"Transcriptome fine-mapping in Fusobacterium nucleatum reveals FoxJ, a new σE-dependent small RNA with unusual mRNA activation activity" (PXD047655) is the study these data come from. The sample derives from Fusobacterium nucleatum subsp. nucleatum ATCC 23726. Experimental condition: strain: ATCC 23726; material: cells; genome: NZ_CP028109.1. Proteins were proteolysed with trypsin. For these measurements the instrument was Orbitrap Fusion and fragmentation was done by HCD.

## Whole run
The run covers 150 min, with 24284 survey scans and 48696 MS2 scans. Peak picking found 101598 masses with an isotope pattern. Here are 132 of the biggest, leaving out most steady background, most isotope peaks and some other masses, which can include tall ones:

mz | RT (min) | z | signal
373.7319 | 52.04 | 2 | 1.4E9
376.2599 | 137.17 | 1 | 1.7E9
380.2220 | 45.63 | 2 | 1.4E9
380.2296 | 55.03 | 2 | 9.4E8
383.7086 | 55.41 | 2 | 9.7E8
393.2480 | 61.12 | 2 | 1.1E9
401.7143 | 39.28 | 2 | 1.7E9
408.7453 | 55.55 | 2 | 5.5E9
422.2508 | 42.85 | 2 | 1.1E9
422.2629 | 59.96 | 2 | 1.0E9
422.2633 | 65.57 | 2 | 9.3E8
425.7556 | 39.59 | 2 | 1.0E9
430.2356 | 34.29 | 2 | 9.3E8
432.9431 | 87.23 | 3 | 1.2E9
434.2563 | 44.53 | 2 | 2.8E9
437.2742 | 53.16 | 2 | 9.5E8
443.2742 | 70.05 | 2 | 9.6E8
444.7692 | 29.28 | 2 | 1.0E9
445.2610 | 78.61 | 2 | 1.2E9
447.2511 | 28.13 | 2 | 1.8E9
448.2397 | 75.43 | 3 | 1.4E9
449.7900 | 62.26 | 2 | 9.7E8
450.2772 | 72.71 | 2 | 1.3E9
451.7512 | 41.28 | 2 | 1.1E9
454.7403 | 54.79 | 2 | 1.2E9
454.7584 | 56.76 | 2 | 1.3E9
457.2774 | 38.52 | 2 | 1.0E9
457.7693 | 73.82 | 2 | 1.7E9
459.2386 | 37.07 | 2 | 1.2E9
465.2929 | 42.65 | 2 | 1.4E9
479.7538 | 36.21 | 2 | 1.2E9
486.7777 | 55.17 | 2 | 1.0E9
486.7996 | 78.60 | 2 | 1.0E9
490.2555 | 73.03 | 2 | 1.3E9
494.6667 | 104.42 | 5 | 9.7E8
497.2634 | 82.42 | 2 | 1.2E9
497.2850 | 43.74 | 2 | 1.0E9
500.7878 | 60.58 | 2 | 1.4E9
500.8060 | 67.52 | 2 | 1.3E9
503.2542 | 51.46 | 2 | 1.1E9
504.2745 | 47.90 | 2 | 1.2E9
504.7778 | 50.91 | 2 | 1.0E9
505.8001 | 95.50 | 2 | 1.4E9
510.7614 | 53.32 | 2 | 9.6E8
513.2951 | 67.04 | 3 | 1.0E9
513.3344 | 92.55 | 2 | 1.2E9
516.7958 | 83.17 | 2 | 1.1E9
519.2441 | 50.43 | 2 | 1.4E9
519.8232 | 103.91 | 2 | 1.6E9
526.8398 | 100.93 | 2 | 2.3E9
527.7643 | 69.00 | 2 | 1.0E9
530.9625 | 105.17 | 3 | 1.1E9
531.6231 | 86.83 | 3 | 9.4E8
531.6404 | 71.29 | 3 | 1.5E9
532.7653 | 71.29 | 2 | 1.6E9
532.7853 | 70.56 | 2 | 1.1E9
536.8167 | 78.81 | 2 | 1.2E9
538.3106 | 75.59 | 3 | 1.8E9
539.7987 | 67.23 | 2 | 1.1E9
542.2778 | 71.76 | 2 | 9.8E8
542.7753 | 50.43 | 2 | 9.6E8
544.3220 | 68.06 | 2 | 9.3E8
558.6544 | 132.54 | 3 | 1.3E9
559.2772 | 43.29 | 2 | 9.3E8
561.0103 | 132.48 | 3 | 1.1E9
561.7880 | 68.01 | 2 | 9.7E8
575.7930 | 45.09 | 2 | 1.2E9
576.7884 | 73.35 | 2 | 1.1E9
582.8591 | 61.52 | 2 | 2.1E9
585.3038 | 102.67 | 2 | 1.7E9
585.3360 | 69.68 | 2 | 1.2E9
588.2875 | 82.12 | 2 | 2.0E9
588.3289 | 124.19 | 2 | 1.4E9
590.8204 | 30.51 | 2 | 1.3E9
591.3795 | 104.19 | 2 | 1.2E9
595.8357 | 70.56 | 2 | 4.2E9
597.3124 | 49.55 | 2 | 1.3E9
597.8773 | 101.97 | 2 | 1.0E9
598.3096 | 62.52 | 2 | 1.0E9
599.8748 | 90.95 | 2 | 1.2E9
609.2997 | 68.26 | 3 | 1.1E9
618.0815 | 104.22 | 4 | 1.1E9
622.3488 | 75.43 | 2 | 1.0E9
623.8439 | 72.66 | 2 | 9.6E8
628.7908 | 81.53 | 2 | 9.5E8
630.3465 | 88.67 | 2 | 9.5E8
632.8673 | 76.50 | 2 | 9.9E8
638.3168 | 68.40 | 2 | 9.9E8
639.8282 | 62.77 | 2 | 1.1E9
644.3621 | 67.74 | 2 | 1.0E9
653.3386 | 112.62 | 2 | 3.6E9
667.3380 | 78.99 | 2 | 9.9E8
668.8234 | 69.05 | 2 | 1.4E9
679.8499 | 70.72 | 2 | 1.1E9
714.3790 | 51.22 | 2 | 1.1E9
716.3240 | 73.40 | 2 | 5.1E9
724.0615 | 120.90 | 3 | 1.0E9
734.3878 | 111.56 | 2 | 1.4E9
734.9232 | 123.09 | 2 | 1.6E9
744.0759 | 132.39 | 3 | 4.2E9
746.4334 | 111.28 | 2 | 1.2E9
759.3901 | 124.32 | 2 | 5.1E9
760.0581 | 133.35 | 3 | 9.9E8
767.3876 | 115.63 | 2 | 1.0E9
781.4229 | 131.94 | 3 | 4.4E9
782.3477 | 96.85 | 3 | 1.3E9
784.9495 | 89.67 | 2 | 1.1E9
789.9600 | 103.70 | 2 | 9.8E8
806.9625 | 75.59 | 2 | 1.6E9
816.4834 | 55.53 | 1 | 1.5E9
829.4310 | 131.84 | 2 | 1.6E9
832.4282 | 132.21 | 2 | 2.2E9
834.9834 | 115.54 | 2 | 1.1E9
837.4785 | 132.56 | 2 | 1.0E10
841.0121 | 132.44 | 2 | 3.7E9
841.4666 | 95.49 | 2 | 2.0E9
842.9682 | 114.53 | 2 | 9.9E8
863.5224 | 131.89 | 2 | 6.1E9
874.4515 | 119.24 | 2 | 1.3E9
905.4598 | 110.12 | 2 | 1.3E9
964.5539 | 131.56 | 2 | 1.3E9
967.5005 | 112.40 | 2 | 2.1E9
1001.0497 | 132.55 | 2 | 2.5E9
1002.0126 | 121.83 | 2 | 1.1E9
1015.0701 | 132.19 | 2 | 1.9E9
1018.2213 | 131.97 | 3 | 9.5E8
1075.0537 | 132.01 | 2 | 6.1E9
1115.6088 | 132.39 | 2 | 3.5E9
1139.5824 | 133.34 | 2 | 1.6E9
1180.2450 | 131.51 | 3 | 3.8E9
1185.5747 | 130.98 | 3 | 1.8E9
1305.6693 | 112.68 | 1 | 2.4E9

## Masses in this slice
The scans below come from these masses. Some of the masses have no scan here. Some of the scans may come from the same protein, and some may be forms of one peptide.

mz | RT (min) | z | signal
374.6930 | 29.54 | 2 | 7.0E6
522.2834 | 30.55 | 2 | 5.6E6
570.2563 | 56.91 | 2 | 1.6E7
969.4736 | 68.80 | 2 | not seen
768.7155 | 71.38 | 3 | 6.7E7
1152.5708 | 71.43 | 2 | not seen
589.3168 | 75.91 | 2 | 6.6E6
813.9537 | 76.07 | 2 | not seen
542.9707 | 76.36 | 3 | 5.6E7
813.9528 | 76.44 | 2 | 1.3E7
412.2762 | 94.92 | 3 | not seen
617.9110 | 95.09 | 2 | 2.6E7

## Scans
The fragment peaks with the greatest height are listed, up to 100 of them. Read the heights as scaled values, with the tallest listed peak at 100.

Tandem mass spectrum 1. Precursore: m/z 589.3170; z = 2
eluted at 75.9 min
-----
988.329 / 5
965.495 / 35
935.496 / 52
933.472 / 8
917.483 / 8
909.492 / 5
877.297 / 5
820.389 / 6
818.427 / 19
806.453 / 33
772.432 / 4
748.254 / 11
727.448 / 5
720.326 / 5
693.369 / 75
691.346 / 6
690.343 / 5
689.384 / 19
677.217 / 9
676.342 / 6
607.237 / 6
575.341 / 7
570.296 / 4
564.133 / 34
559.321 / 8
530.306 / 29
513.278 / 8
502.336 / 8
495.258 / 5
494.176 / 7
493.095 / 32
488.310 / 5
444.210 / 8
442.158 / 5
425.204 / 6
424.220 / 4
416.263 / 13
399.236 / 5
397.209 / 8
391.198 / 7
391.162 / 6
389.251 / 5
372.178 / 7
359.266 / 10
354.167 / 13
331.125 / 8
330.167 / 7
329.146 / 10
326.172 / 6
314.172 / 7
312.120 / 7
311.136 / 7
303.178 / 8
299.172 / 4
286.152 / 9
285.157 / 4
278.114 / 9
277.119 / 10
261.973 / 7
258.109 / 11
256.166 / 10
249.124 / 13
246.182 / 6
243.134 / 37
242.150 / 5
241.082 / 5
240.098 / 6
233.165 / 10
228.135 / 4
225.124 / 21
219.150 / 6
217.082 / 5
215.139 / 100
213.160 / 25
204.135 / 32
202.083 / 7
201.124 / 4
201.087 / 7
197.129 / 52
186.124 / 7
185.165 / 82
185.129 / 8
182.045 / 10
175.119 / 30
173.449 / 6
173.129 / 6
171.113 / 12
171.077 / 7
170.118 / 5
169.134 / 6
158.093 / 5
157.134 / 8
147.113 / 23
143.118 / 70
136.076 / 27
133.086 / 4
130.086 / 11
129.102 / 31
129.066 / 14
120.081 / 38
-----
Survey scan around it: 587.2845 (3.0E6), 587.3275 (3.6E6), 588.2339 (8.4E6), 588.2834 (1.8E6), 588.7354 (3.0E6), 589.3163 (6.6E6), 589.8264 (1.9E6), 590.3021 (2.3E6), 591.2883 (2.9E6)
Best hit: EIEIYNLQR, 99%
From: PSP1 C-terminal domain protein (yaaT, D5REE9)
Peak labels: 215.139 -> a(2) | 693.369 -> y(5) | 935.496 -> y(7) | 243.134 -> b(2) | 806.453 -> y(6) | 175.119 -> y(1) | 530.306 -> y(4) | 136.076 -> imm(Y) | 225.124 -> b(2)-H2O | 354.167 -> b(3)-H2O | 416.263 -> y(3) | 286.152 -> y(2)-NH3 | 303.178 -> y(2) | 513.278 -> y(4)-NH3 | 917.483 -> y(7)-H2O | 372.178 -> b(3) | 391.198 -> internal IYN | 676.342 -> y(5)-NH3 | 399.236 -> y(3)-NH3 | 158.093 -> y(1)-NH3
Likely also present: LVFENSELVK (2+, m/z 589.33): 147.113 -> y(1) | 213.160 -> b(2) | 246.182 -> y(2) | 359.266 -> y(3) | 488.310 -> y(4) | 575.341 -> y(5) | 689.384 -> y(6) | 690.343 -> b(6) | 818.427 -> y(7) | 965.495 -> y(8)

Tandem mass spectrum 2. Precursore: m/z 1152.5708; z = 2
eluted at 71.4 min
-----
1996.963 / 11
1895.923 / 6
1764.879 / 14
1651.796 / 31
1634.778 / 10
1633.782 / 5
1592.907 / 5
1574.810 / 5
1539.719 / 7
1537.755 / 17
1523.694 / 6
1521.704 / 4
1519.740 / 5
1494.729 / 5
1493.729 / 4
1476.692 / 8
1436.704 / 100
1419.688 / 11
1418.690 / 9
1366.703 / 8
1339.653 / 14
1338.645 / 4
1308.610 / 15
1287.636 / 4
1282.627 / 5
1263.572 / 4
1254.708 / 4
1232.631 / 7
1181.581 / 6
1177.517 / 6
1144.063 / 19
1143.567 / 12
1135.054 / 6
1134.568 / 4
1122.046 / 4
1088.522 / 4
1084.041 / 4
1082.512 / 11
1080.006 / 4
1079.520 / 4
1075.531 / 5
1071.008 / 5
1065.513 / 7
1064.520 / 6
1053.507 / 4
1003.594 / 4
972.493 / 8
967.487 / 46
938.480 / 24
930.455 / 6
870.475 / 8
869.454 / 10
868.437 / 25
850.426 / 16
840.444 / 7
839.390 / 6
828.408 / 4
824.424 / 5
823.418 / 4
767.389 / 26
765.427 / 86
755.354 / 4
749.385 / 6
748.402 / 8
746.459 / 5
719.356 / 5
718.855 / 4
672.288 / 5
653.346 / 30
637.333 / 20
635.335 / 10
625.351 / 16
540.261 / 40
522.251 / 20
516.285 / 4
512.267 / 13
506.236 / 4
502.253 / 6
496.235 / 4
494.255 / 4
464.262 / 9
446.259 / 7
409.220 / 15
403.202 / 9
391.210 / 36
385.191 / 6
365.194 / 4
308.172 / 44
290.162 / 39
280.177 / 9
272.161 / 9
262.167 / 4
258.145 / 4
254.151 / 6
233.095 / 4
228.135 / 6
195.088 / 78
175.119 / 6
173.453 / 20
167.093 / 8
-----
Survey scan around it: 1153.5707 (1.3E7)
Best hit: HGITMLNTPGTVDSDYRGELK, 99%
From: Deoxyuridine 5'-triphosphate nucleotidohydrolase (dut, Q8RER7)
Peak labels: 1436.704 -> y(13) | 765.427 -> y(6) | 195.088 -> b(2) | 967.487 -> y(8) | 308.172 -> b(3) | 540.261 -> b(5) | 290.162 -> b(3)-H2O | 391.210 -> b(4)-H2O | 1651.796 -> y(15) | 653.346 -> b(6) | 767.389 -> b(7) | 868.437 -> b(8) | 522.251 -> b(5)-H2O | 1144.063 -> prec-NH3^2+ | 1537.755 -> y(14) | 625.351 -> a(6) | 850.426 -> b(8)-H2O | 409.220 -> b(4) | 1764.879 -> y(16) | 1339.653 -> y(12) | 512.267 -> a(5) | 1143.567 -> prec-H2O^2+ | 1419.688 -> y(13)-NH3 | 1082.512 -> y(9) | 1996.963 -> y(18) | 635.335 -> b(6)-H2O | 1634.778 -> y(15)-NH3 | 403.202 -> internal GITM | 280.177 -> a(3) | 272.161 -> internal GIT | 1418.690 -> y(13)-H2O | 748.402 -> y(6)-NH3 | 167.093 -> a(2) | 1539.719 -> b(15) | 840.444 -> a(8) | 446.259 -> y(4) | 749.385 -> b(7)-H2O | 1895.923 -> y(17) | 1181.581 -> y(10) | 254.151 -> internal GIT-H2O | 228.135 -> internal LN | 719.356 -> y(13)^2+ 13C | 1519.740 -> y(14)-H2O | 1071.008 -> b(20)-NH3^2+ | 1075.531 -> y(20)-NH3^2+ | 1633.782 -> y(15)-H2O | 1282.627 -> y(11) | 233.095 -> internal TM | 1084.041 -> y(20)^2+ | 258.145 -> internal GTV | 506.236 -> internal YRGE | 1079.520 -> b(20)^2+ | 718.855 -> y(13)^2+ | 1521.704 -> b(15)-H2O

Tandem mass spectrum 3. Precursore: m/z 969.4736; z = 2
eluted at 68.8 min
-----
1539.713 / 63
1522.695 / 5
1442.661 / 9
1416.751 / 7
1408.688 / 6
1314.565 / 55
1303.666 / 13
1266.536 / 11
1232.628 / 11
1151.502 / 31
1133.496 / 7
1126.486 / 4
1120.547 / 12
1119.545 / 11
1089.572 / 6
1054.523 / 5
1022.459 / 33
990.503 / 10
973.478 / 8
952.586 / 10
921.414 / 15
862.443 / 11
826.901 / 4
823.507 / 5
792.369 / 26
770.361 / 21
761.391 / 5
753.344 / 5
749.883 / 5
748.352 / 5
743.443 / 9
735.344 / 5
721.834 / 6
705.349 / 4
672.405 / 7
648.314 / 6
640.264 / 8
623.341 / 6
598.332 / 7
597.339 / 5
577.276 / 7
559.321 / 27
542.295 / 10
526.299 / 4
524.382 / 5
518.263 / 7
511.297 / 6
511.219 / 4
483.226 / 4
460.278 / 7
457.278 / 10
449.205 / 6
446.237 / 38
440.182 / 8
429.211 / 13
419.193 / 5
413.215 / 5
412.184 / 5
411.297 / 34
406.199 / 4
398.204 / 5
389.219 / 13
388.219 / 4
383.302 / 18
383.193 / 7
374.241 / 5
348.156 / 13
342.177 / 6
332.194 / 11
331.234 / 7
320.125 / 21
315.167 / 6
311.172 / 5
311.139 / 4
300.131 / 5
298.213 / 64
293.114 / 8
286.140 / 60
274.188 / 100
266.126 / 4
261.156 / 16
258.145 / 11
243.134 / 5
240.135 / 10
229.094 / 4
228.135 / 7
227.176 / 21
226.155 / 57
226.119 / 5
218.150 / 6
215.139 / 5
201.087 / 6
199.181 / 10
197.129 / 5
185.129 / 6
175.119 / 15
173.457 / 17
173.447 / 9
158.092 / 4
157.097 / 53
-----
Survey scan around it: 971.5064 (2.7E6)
Best hit: GVELPKYETEGSAGMDVR, 90%
From: Deoxyuridine 5'-triphosphate nucleotidohydrolase (dut, Q8RER7)
Peak labels: 274.188 -> y(2) | 1539.713 -> y(14) | 286.140 -> b(3) | 226.155 -> internal PK | 1314.565 -> y(12) | 157.097 -> b(2) | 1022.459 -> y(10) | 1151.502 -> y(11) | 792.369 -> y(8) | 770.361 -> y(14)^2+ | 921.414 -> y(9) | 175.119 -> y(1) | 389.219 -> y(3) | 258.145 -> a(3) | 1442.661 -> y(13) | 293.114 -> internal YE | 1133.496 -> y(11)-H2O | 518.263 -> internal PKYE | 577.276 -> y(5) | 648.314 -> y(6) | 721.834 -> y(13)^2+ | 735.344 -> y(7) | 215.139 -> internal EL-CO | 243.134 -> internal EL | 1522.695 -> y(14)-NH3 | 748.352 -> internal PKYETE | 158.092 -> y(1)-NH3 | 826.901 -> y(15)^2+

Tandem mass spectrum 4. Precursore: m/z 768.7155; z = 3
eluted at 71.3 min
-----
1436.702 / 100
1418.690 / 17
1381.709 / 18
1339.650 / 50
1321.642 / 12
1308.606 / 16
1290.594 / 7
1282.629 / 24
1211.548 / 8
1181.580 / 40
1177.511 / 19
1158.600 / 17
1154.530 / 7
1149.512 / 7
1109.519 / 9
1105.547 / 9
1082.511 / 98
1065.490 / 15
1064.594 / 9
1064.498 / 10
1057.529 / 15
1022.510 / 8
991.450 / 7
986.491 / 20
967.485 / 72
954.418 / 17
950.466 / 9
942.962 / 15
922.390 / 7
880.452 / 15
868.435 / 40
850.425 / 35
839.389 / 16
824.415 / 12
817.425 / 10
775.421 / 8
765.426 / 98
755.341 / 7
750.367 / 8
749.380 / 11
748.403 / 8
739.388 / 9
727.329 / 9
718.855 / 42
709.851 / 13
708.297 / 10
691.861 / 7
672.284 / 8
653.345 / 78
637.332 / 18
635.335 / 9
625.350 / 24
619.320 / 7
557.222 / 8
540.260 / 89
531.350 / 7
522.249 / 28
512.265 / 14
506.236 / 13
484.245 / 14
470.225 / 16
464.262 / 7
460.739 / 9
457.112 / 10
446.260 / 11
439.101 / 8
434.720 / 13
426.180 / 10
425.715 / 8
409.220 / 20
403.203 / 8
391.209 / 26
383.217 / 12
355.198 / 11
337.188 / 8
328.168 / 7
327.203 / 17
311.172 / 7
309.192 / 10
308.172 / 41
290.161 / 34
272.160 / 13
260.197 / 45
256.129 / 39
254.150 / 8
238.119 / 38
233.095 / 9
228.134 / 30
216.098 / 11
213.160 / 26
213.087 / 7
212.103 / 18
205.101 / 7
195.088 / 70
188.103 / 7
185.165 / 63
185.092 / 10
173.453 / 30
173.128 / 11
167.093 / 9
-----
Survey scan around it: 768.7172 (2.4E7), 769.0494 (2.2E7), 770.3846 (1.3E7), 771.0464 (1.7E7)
Same neutral mass as scan 2, at another charge and at about the same time. The peaks in common include that scan's y(6), y(8), y(9), y(10), y(11), y(12), y(13) and y(13)^2+.
Best hit: HGITMLNTPGTVDSDYRGELK, 99%
From: Deoxyuridine 5'-triphosphate nucleotidohydrolase (dut, Q8RER7)
Peak labels: 1436.702 -> y(13) | 765.426 -> y(6) | 1082.511 -> y(9) | 540.260 -> b(5) | 653.345 -> b(6) | 967.485 -> y(8) | 195.088 -> b(2) | 1339.650 -> y(12) | 260.197 -> y(2) | 718.855 -> y(13)^2+ | 308.172 -> b(3) | 1181.580 -> y(10) | 868.435 -> b(8) | 256.129 -> internal TPG | 238.119 -> internal TPG-H2O | 850.425 -> b(8)-H2O | 290.161 -> b(3)-H2O | 228.134 -> internal LN | 522.249 -> b(5)-H2O | 391.209 -> b(4)-H2O | 1282.629 -> y(11) | 625.350 -> a(6) | 409.220 -> b(4) | 1418.690 -> y(13)-H2O | 470.225 -> internal PGTVD | 1065.490 -> y(9)-NH3 | 880.452 -> y(7) | 512.265 -> a(5) | 484.245 -> y(8)^2+ | 506.236 -> internal YRGE | 434.720 -> b(8)^2+ | 709.851 -> y(13)-H2O^2+ | 272.160 -> internal GIT | 383.217 -> y(6)^2+ | 1321.642 -> y(12)-H2O | 355.198 -> internal PGTV | 446.260 -> y(4) | 216.098 -> internal NT | 749.380 -> b(7)-H2O | 1064.498 -> y(9)-H2O | 635.335 -> b(6)-H2O | 167.093 -> a(2) | 233.095 -> internal TM | 950.466 -> y(8)-NH3 | 1105.547 -> b(11)-H2O | 254.150 -> internal GIT-H2O | 425.715 -> b(8)-H2O^2+ | 403.203 -> internal GITM | 1022.510 -> b(10) | 750.367 -> b(7)-NH3 | 748.403 -> y(6)-NH3 | 205.101 -> internal TM-CO | 188.103 -> internal NT-CO

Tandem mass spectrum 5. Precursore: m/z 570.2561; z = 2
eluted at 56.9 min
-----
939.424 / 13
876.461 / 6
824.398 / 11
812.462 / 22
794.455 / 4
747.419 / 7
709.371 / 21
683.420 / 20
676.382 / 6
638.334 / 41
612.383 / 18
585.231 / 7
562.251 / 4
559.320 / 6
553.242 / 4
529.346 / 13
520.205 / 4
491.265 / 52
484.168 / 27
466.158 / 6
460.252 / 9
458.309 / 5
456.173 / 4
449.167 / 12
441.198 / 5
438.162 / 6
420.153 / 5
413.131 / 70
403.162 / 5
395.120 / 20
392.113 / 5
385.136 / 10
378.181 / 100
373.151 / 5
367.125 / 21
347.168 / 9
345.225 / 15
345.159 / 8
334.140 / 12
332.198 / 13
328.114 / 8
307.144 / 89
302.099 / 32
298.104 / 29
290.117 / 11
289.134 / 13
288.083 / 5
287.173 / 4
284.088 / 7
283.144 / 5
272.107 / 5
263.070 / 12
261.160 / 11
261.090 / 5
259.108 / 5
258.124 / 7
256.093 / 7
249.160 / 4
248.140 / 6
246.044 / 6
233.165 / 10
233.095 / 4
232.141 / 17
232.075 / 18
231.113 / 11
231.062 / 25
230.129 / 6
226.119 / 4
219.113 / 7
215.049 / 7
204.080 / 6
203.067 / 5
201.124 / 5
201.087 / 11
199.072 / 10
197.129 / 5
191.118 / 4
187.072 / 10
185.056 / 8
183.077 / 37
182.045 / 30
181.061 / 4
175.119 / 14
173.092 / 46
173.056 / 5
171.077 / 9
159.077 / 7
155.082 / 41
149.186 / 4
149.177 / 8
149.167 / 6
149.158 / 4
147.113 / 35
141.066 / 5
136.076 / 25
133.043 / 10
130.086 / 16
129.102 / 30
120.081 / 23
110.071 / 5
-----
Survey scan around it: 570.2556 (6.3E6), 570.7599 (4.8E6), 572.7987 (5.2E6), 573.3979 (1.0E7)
Best hit: EADDAFIAC[Carbamidomethyl]K, 99%
From: PSP1 C-terminal domain protein (yaaT, D5REE9)
Peak labels: 378.181 -> y(3) | 307.144 -> y(2) | 413.131 -> b(4)-H2O | 491.265 -> y(4) | 173.092 -> a(2) | 638.334 -> y(5) | 183.077 -> b(2)-H2O | 147.113 -> y(1) | 302.099 -> internal ADD | 129.102 -> y(1)-H2O | 298.104 -> b(3)-H2O | 484.168 -> b(5)-H2O | 231.062 -> internal DD | 120.081 -> imm(F) | 709.371 -> y(6) | 232.075 -> internal AC[Carbamidomethyl] | 130.086 -> y(1)-NH3 | 289.134 -> y(2)-H2O | 332.198 -> internal AFI | 939.424 -> y(8) | 449.167 -> internal DDAF | 334.140 -> internal DAF | 201.087 -> b(2) | 290.117 -> y(2)-NH3 | 261.160 -> internal FI | 824.398 -> y(7) | 133.043 -> imm(C(cam)) | 233.165 -> internal FI-CO | 187.072 -> internal AD | 345.159 -> internal IAC[Carbamidomethyl] | 219.113 -> internal AF | 159.077 -> internal AD-CO | 204.080 -> internal AC[Carbamidomethyl]-CO | 203.067 -> internal DD-CO | 191.118 -> internal AF-CO

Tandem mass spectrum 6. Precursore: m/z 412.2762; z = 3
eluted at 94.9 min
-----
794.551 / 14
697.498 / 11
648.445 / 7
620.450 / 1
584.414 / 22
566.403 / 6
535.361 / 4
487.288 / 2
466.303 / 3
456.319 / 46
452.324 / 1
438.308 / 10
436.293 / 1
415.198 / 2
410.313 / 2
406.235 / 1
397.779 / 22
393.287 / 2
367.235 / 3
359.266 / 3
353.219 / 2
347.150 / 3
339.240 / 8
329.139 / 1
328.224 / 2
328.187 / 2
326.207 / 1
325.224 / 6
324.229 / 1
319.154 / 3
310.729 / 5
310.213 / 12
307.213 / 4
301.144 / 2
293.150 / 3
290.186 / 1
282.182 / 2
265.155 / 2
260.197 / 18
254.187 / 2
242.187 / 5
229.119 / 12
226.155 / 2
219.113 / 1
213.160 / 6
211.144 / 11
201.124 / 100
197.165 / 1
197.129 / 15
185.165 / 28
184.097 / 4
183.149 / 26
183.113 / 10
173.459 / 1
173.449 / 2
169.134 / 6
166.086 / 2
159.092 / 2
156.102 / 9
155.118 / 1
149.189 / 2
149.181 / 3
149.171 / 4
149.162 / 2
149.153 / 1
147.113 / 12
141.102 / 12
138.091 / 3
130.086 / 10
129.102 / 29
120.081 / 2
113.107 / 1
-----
Best hit: DLVLPIKPVLK, 99%
From: PSP1 C-terminal domain protein (yaaT, D5REE9)
Peak labels: 201.124 -> a(2) | 456.319 -> y(4) | 129.102 -> y(1)-H2O | 185.165 -> internal LV-CO | 183.149 -> internal LP-CO | 584.414 -> y(5) | 397.779 -> y(7)^2+ | 260.197 -> y(2) | 197.129 -> internal PV | 794.551 -> y(7) | 147.113 -> y(1) | 229.119 -> b(2) | 310.213 -> internal VLP | 697.498 -> y(6) | 211.144 -> internal LP | 438.308 -> y(4)-H2O | 130.086 -> y(1)-NH3 | 339.240 -> internal PIK | 648.445 -> internal PIKPVL | 169.134 -> internal PV-CO | 213.160 -> internal LV | 325.224 -> internal KPV | 242.187 -> y(2)-H2O | 535.361 -> internal PIKPV | 359.266 -> y(3) | 226.155 -> internal KP | 328.187 -> b(3) | 436.293 -> internal PIKP | 452.324 -> internal LPIK | 324.229 -> internal LPI

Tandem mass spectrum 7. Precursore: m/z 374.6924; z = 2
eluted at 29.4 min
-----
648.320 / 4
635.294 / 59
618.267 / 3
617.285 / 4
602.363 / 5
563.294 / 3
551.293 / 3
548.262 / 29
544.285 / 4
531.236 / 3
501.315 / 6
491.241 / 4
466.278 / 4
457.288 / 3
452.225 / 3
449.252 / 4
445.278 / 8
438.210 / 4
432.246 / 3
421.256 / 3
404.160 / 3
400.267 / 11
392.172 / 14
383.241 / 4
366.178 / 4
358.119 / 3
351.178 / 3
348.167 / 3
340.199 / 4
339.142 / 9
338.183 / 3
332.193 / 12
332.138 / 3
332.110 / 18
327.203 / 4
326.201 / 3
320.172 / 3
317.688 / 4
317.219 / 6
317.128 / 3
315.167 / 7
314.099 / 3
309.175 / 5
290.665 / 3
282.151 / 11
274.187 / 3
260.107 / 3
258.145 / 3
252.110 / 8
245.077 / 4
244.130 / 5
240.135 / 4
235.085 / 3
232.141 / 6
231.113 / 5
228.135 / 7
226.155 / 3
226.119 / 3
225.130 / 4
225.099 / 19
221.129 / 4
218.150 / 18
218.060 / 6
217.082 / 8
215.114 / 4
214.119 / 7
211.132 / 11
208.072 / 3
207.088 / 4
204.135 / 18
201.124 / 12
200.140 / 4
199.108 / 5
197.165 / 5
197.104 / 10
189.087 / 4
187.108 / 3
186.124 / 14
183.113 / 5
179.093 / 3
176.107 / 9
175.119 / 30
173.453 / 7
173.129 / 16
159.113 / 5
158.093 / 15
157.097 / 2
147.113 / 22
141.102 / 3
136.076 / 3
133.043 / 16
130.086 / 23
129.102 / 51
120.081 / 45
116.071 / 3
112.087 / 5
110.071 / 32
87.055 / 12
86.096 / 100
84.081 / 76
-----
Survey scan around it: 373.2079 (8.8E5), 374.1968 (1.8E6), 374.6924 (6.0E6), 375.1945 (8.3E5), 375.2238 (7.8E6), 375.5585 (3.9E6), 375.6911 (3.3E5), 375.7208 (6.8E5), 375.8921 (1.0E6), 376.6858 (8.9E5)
Best hit: ISGVC[Carbamidomethyl]GR, 99%
From: PSP1 C-terminal domain protein (yaaT, D5REE9)
Peak labels: 86.096 -> imm(L/I) | 635.294 -> y(6) | 175.119 -> y(1) | 548.262 -> y(5) | 173.129 -> a(2) | 133.043 -> imm(C(cam)) | 158.093 -> y(1)-NH3 | 392.172 -> y(3) | 201.124 -> b(2) | 232.141 -> y(2) | 244.130 -> internal SGV | 112.087 -> imm(R-NH3) | 183.113 -> b(2)-H2O | 617.285 -> y(6)-H2O | 240.135 -> b(3)-H2O | 491.241 -> y(4) | 366.178 -> prec-NH3^2+ | 215.114 -> y(2)-NH3 | 531.236 -> y(5)-NH3 | 226.119 -> internal SGV-H2O | 618.267 -> y(6)-NH3 | 317.128 -> internal GVC[Carbamidomethyl] | 258.145 -> b(3) | 404.160 -> internal SGVC[Carbamidomethyl]

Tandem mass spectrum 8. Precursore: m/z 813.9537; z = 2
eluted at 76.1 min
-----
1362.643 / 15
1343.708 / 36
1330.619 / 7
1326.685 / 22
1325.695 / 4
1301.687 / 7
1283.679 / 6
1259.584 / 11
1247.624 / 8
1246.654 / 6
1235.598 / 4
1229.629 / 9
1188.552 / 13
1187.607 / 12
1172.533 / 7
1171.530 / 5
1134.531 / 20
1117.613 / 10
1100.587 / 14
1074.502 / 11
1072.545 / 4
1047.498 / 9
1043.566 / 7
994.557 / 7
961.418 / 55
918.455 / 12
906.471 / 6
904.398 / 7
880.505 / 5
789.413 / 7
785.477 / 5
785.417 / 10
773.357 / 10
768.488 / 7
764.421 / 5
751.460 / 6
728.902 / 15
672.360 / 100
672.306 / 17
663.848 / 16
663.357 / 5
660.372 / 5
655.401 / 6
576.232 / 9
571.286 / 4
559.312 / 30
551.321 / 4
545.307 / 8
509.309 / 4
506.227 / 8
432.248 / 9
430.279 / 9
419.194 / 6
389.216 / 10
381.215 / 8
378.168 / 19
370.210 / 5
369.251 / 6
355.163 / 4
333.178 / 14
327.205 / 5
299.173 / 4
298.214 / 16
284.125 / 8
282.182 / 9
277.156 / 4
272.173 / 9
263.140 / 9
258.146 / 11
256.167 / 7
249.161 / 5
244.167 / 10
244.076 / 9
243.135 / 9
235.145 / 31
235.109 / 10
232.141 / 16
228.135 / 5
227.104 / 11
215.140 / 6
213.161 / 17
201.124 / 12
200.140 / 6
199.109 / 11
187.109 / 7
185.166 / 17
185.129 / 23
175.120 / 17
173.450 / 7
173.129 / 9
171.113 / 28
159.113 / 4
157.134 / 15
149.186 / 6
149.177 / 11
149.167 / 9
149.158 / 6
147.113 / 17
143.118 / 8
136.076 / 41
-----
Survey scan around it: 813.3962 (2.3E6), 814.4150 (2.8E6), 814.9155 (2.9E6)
Best hit: VAIPEGYEIQVRPR, 99%
From: Deoxyuridine 5'-triphosphate nucleotidohydrolase (dut, Q8RER7)
Peak labels: 672.360 -> y(11)^2+ | 136.076 -> imm(Y) | 1343.708 -> y(11) | 559.312 -> y(9)^2+ | 171.113 -> b(2) | 1326.685 -> y(11)-NH3 | 175.120 -> y(1) | 663.848 -> y(11)-NH3^2+ | 728.902 -> y(12)^2+ | 1100.587 -> y(9)-NH3 | 1117.613 -> y(9) | 272.173 -> y(2) | 282.182 -> internal AIP | 1229.629 -> y(10)-NH3 | 576.232 -> internal PEGYE | 143.118 -> a(2) | 284.125 -> internal PEG | 768.488 -> y(6) | 1043.566 -> y(8)-NH3 | 751.460 -> y(6)-NH3 | 1246.654 -> y(10) | 655.401 -> y(5) | 764.421 -> y(13)^2+ | 880.505 -> y(7)-NH3 | 663.357 -> y(11)-H2O^2+ | 1325.695 -> y(11)-H2O
Likely also present: AILAANIGMTPNNDGR (2+, m/z 814.42): 185.129 -> b(2) | 232.141 -> y(2) | 298.214 -> b(3) | 369.251 -> b(4) | 672.306 -> y(6) | 773.357 -> y(7) | 904.398 -> y(8) | 961.418 -> y(9) | 1074.502 -> y(10) | 1188.552 -> y(11) | 1259.584 -> y(12) | 1330.619 -> y(13)

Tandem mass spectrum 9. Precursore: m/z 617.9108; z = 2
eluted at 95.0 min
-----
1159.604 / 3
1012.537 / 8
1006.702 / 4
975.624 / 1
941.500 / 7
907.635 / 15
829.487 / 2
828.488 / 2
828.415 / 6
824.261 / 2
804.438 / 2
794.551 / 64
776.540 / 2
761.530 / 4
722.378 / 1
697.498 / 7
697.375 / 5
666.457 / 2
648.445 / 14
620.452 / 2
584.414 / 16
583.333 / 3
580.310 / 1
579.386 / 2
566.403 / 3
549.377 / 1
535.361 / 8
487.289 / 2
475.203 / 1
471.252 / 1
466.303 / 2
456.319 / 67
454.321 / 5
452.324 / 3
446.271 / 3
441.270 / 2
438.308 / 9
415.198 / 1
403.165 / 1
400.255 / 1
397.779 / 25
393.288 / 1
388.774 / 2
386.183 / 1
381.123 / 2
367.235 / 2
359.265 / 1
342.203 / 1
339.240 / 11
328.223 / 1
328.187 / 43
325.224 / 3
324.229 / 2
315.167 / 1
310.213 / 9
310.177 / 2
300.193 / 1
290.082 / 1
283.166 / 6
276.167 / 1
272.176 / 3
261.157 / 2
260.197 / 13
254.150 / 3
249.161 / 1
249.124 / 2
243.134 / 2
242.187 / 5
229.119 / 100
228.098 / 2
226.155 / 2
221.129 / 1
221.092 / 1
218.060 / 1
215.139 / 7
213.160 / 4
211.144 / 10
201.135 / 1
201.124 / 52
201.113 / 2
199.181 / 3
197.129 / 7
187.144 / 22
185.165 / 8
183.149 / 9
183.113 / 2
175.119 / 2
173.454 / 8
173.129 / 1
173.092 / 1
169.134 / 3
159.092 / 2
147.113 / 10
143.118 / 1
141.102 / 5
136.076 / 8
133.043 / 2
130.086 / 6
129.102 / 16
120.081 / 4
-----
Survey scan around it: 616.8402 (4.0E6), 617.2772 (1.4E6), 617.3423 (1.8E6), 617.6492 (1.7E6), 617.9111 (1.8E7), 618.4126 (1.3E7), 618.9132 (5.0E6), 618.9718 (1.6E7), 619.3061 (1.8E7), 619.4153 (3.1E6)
The same neutral mass as scan 6, at another charge and at about the same time. The peaks in common include scan 6's y(1), y(2), y(3), y(4), y(5), y(6), y(7) and y(7)^2+.
Best hit: DLVLPIKPVLK, 99%
From: PSP1 C-terminal domain protein (yaaT, D5REE9)
Peak labels: 229.119 -> b(2) | 456.319 -> y(4) | 794.551 -> y(7) | 201.124 -> a(2) | 328.187 -> b(3) | 397.779 -> y(7)^2+ | 584.414 -> y(5) | 129.102 -> y(1)-H2O | 907.635 -> y(8) | 648.445 -> internal PIKPVL | 260.197 -> y(2) | 339.240 -> internal PIK | 211.144 -> internal LP | 147.113 -> y(1) | 183.149 -> internal LP-CO | 310.213 -> internal VLP | 438.308 -> y(4)-H2O | 185.165 -> internal LV-CO | 535.361 -> internal PIKPV | 197.129 -> internal PV | 697.498 -> y(6) | 130.086 -> y(1)-NH3 | 454.321 -> y(8)^2+ | 242.187 -> y(2)-H2O | 1006.702 -> y(9) | 213.160 -> internal LV | 169.134 -> internal PV-CO | 452.324 -> internal LPIK | 325.224 -> internal KPV | 324.229 -> internal LPI | 310.177 -> b(3)-H2O | 226.155 -> internal KP | 441.270 -> b(4) | 359.265 -> y(3) | 300.193 -> a(3) | 975.624 -> b(9)

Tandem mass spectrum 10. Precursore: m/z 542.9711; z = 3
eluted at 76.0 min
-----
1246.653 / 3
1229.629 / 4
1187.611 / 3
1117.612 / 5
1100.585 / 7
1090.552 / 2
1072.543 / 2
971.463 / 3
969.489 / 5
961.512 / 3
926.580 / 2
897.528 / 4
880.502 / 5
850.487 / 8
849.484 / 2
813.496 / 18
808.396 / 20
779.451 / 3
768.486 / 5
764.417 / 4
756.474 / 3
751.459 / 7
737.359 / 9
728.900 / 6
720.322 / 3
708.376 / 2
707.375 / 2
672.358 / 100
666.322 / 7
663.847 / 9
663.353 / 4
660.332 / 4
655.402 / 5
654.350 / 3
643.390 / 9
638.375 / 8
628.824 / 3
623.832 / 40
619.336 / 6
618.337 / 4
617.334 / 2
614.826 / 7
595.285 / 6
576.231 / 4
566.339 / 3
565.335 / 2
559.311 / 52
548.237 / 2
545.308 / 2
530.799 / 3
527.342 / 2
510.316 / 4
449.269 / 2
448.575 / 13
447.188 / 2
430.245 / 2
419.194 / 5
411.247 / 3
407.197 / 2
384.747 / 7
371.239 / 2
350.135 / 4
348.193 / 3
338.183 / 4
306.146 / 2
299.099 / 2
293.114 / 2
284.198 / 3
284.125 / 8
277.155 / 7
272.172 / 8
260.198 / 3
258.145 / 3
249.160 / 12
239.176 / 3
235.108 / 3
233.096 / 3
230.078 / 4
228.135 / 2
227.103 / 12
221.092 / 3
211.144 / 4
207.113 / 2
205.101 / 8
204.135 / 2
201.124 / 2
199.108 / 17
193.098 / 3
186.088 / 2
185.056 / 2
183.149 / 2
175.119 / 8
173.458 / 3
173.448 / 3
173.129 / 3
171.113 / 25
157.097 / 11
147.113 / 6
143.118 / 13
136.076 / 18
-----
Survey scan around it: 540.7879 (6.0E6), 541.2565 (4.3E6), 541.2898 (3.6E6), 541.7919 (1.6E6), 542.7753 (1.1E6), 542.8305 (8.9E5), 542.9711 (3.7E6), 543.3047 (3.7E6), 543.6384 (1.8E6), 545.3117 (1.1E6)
Same neutral mass as scan 8, at another charge and at about the same time. Recurring here: that scan's y(5), y(6), y(9), y(9)^2+, y(10), y(11)^2+, y(12)^2+ and y(13)^2+.
Best hit: VAIPEGYEIQVRPR, 99%
From: Deoxyuridine 5'-triphosphate nucleotidohydrolase (dut, Q8RER7)
Peak labels: 672.358 -> y(11)^2+ | 559.311 -> y(9)^2+ | 623.832 -> y(10)^2+ | 171.113 -> b(2) | 136.076 -> imm(Y) | 199.108 -> internal PE-CO | 143.118 -> a(2) | 448.575 -> y(11)^3+ | 227.103 -> internal PE | 663.847 -> y(11)-NH3^2+ | 272.172 -> y(2) | 284.125 -> internal PEG | 175.119 -> y(1) | 638.375 -> y(5)-NH3 | 384.747 -> y(6)^2+ | 1100.585 -> y(9)-NH3 | 614.826 -> y(10)-H2O^2+ | 751.459 -> y(6)-NH3 | 728.900 -> y(12)^2+ | 880.502 -> y(7)-NH3 | 1117.612 -> y(9) | 655.402 -> y(5) | 768.486 -> y(6) | 576.231 -> internal PEGYE | 1229.629 -> y(10)-NH3 | 663.353 -> y(11)-H2O^2+ | 510.316 -> y(4)-NH3 | 764.417 -> y(13)^2+ | 211.144 -> internal IP | 897.528 -> y(7) | 350.135 -> internal EGY | 530.799 -> y(8)^2+ | 1246.653 -> y(10) | 221.092 -> internal GY | 193.098 -> internal GY-CO | 284.198 -> b(3) | 411.247 -> y(3)-NH3 | 449.269 -> y(7)^2+ | 527.342 -> y(4) | 183.149 -> internal IP-CO | 447.188 -> internal PEGY | 293.114 -> internal YE | 228.135 -> internal QV

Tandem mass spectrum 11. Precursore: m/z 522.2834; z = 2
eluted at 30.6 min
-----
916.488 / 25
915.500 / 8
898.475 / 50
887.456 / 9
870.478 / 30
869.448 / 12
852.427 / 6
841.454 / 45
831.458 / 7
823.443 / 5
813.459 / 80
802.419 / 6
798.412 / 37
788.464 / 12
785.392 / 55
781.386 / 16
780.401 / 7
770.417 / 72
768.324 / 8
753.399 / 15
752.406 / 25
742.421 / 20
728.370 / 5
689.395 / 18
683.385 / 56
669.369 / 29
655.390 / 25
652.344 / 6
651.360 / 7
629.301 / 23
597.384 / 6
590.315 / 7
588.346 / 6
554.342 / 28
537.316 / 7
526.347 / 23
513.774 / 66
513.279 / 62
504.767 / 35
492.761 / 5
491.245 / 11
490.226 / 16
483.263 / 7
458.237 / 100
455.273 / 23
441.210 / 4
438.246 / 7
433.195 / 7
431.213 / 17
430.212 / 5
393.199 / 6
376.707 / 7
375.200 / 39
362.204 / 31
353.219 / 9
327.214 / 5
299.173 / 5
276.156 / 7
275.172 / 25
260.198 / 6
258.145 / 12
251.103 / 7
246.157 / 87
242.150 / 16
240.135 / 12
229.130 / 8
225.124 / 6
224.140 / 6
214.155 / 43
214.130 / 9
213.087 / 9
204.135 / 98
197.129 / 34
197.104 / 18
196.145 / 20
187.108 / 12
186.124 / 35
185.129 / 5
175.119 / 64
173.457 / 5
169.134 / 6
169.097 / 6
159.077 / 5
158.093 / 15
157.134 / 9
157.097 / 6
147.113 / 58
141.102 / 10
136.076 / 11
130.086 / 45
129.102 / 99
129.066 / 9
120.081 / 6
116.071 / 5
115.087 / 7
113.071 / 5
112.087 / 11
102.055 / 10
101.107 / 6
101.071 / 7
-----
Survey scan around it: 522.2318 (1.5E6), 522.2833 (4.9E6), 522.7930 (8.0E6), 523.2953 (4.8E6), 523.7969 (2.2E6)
Best hit: QIGVRDEAR, 99%
From: PSP1 C-terminal domain protein (yaaT, D5REE9)
Peak labels: 246.157 -> y(2) | 513.774 -> prec-NH3^2+ | 175.119 -> y(1) | 513.279 -> prec-H2O^2+ | 785.392 -> y(7)-NH3 | 898.475 -> y(8)-NH3 | 214.155 -> a(2) | 375.200 -> y(3) | 798.412 -> b(7) | 669.369 -> b(6) | 554.342 -> b(5) | 629.301 -> y(5)-NH3 | 526.347 -> a(5) | 781.386 -> b(7)-NH3 | 490.226 -> y(4) | 242.150 -> b(2) | 158.093 -> y(1)-NH3 | 869.448 -> b(8) | 112.087 -> imm(R-NH3) | 102.055 -> imm(E) | 915.500 -> y(8) | 229.130 -> y(2)-NH3 | 537.316 -> b(5)-NH3 | 101.071 -> a(1) | 780.401 -> b(7)-H2O | 651.360 -> b(6)-H2O | 393.199 -> y(7)-NH3^2+ | 802.419 -> y(7) | 852.427 -> b(8)-NH3 | 224.140 -> b(2)-H2O | 225.124 -> b(2)-NH3 | 652.344 -> b(6)-NH3 | 728.370 -> y(6)-NH3 | 299.173 -> b(3)
Likely also present: GRLQVESAGK (2+, m/z 522.79): 147.113 -> y(1) | 204.135 -> y(2) | 214.130 -> b(2) | 275.172 -> y(3) | 327.214 -> b(3) | 362.204 -> y(4) | 455.273 -> b(4) | 491.245 -> y(5) | 590.315 -> y(6) | 683.385 -> b(6) | 770.417 -> b(7) | 831.458 -> y(8) | 841.454 -> b(8)

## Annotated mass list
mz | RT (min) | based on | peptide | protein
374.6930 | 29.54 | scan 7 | ISGVC[Carbamidomethyl]GR | yaaT
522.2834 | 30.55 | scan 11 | QIGVRDEAR | yaaT
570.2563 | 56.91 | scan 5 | EADDAFIAC[Carbamidomethyl]K | yaaT
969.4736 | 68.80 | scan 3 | GVELPKYETEGSAGMDVR | dut
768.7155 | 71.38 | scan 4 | HGITMLNTPGTVDSDYRGELK | dut
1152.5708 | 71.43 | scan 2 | HGITMLNTPGTVDSDYRGELK | dut
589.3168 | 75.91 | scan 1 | EIEIYNLQR | yaaT
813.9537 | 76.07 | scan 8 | VAIPEGYEIQVRPR | dut
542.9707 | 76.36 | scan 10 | VAIPEGYEIQVRPR | dut
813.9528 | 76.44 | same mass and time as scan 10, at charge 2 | VAIPEGYEIQVRPR | dut
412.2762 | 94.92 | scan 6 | DLVLPIKPVLK | yaaT
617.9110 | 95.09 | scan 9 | DLVLPIKPVLK | yaaT

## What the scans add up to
- Scans 1, 5, 6, 7, 9 and 11: 5 peptides of PSP1 C-terminal domain protein (yaaT, D5REE9). These scans cover residues 78-88, 94-102, 104-113, 168-176 and 217-223 of its 312 residues.
- Scans 2, 3, 4, 8 and 10: 3 peptides of Deoxyuridine 5'-triphosphate nucleotidohydrolase (dut, Q8RER7). These scans cover residues 13-30, 53-66 and 73-93 of its 146 residues.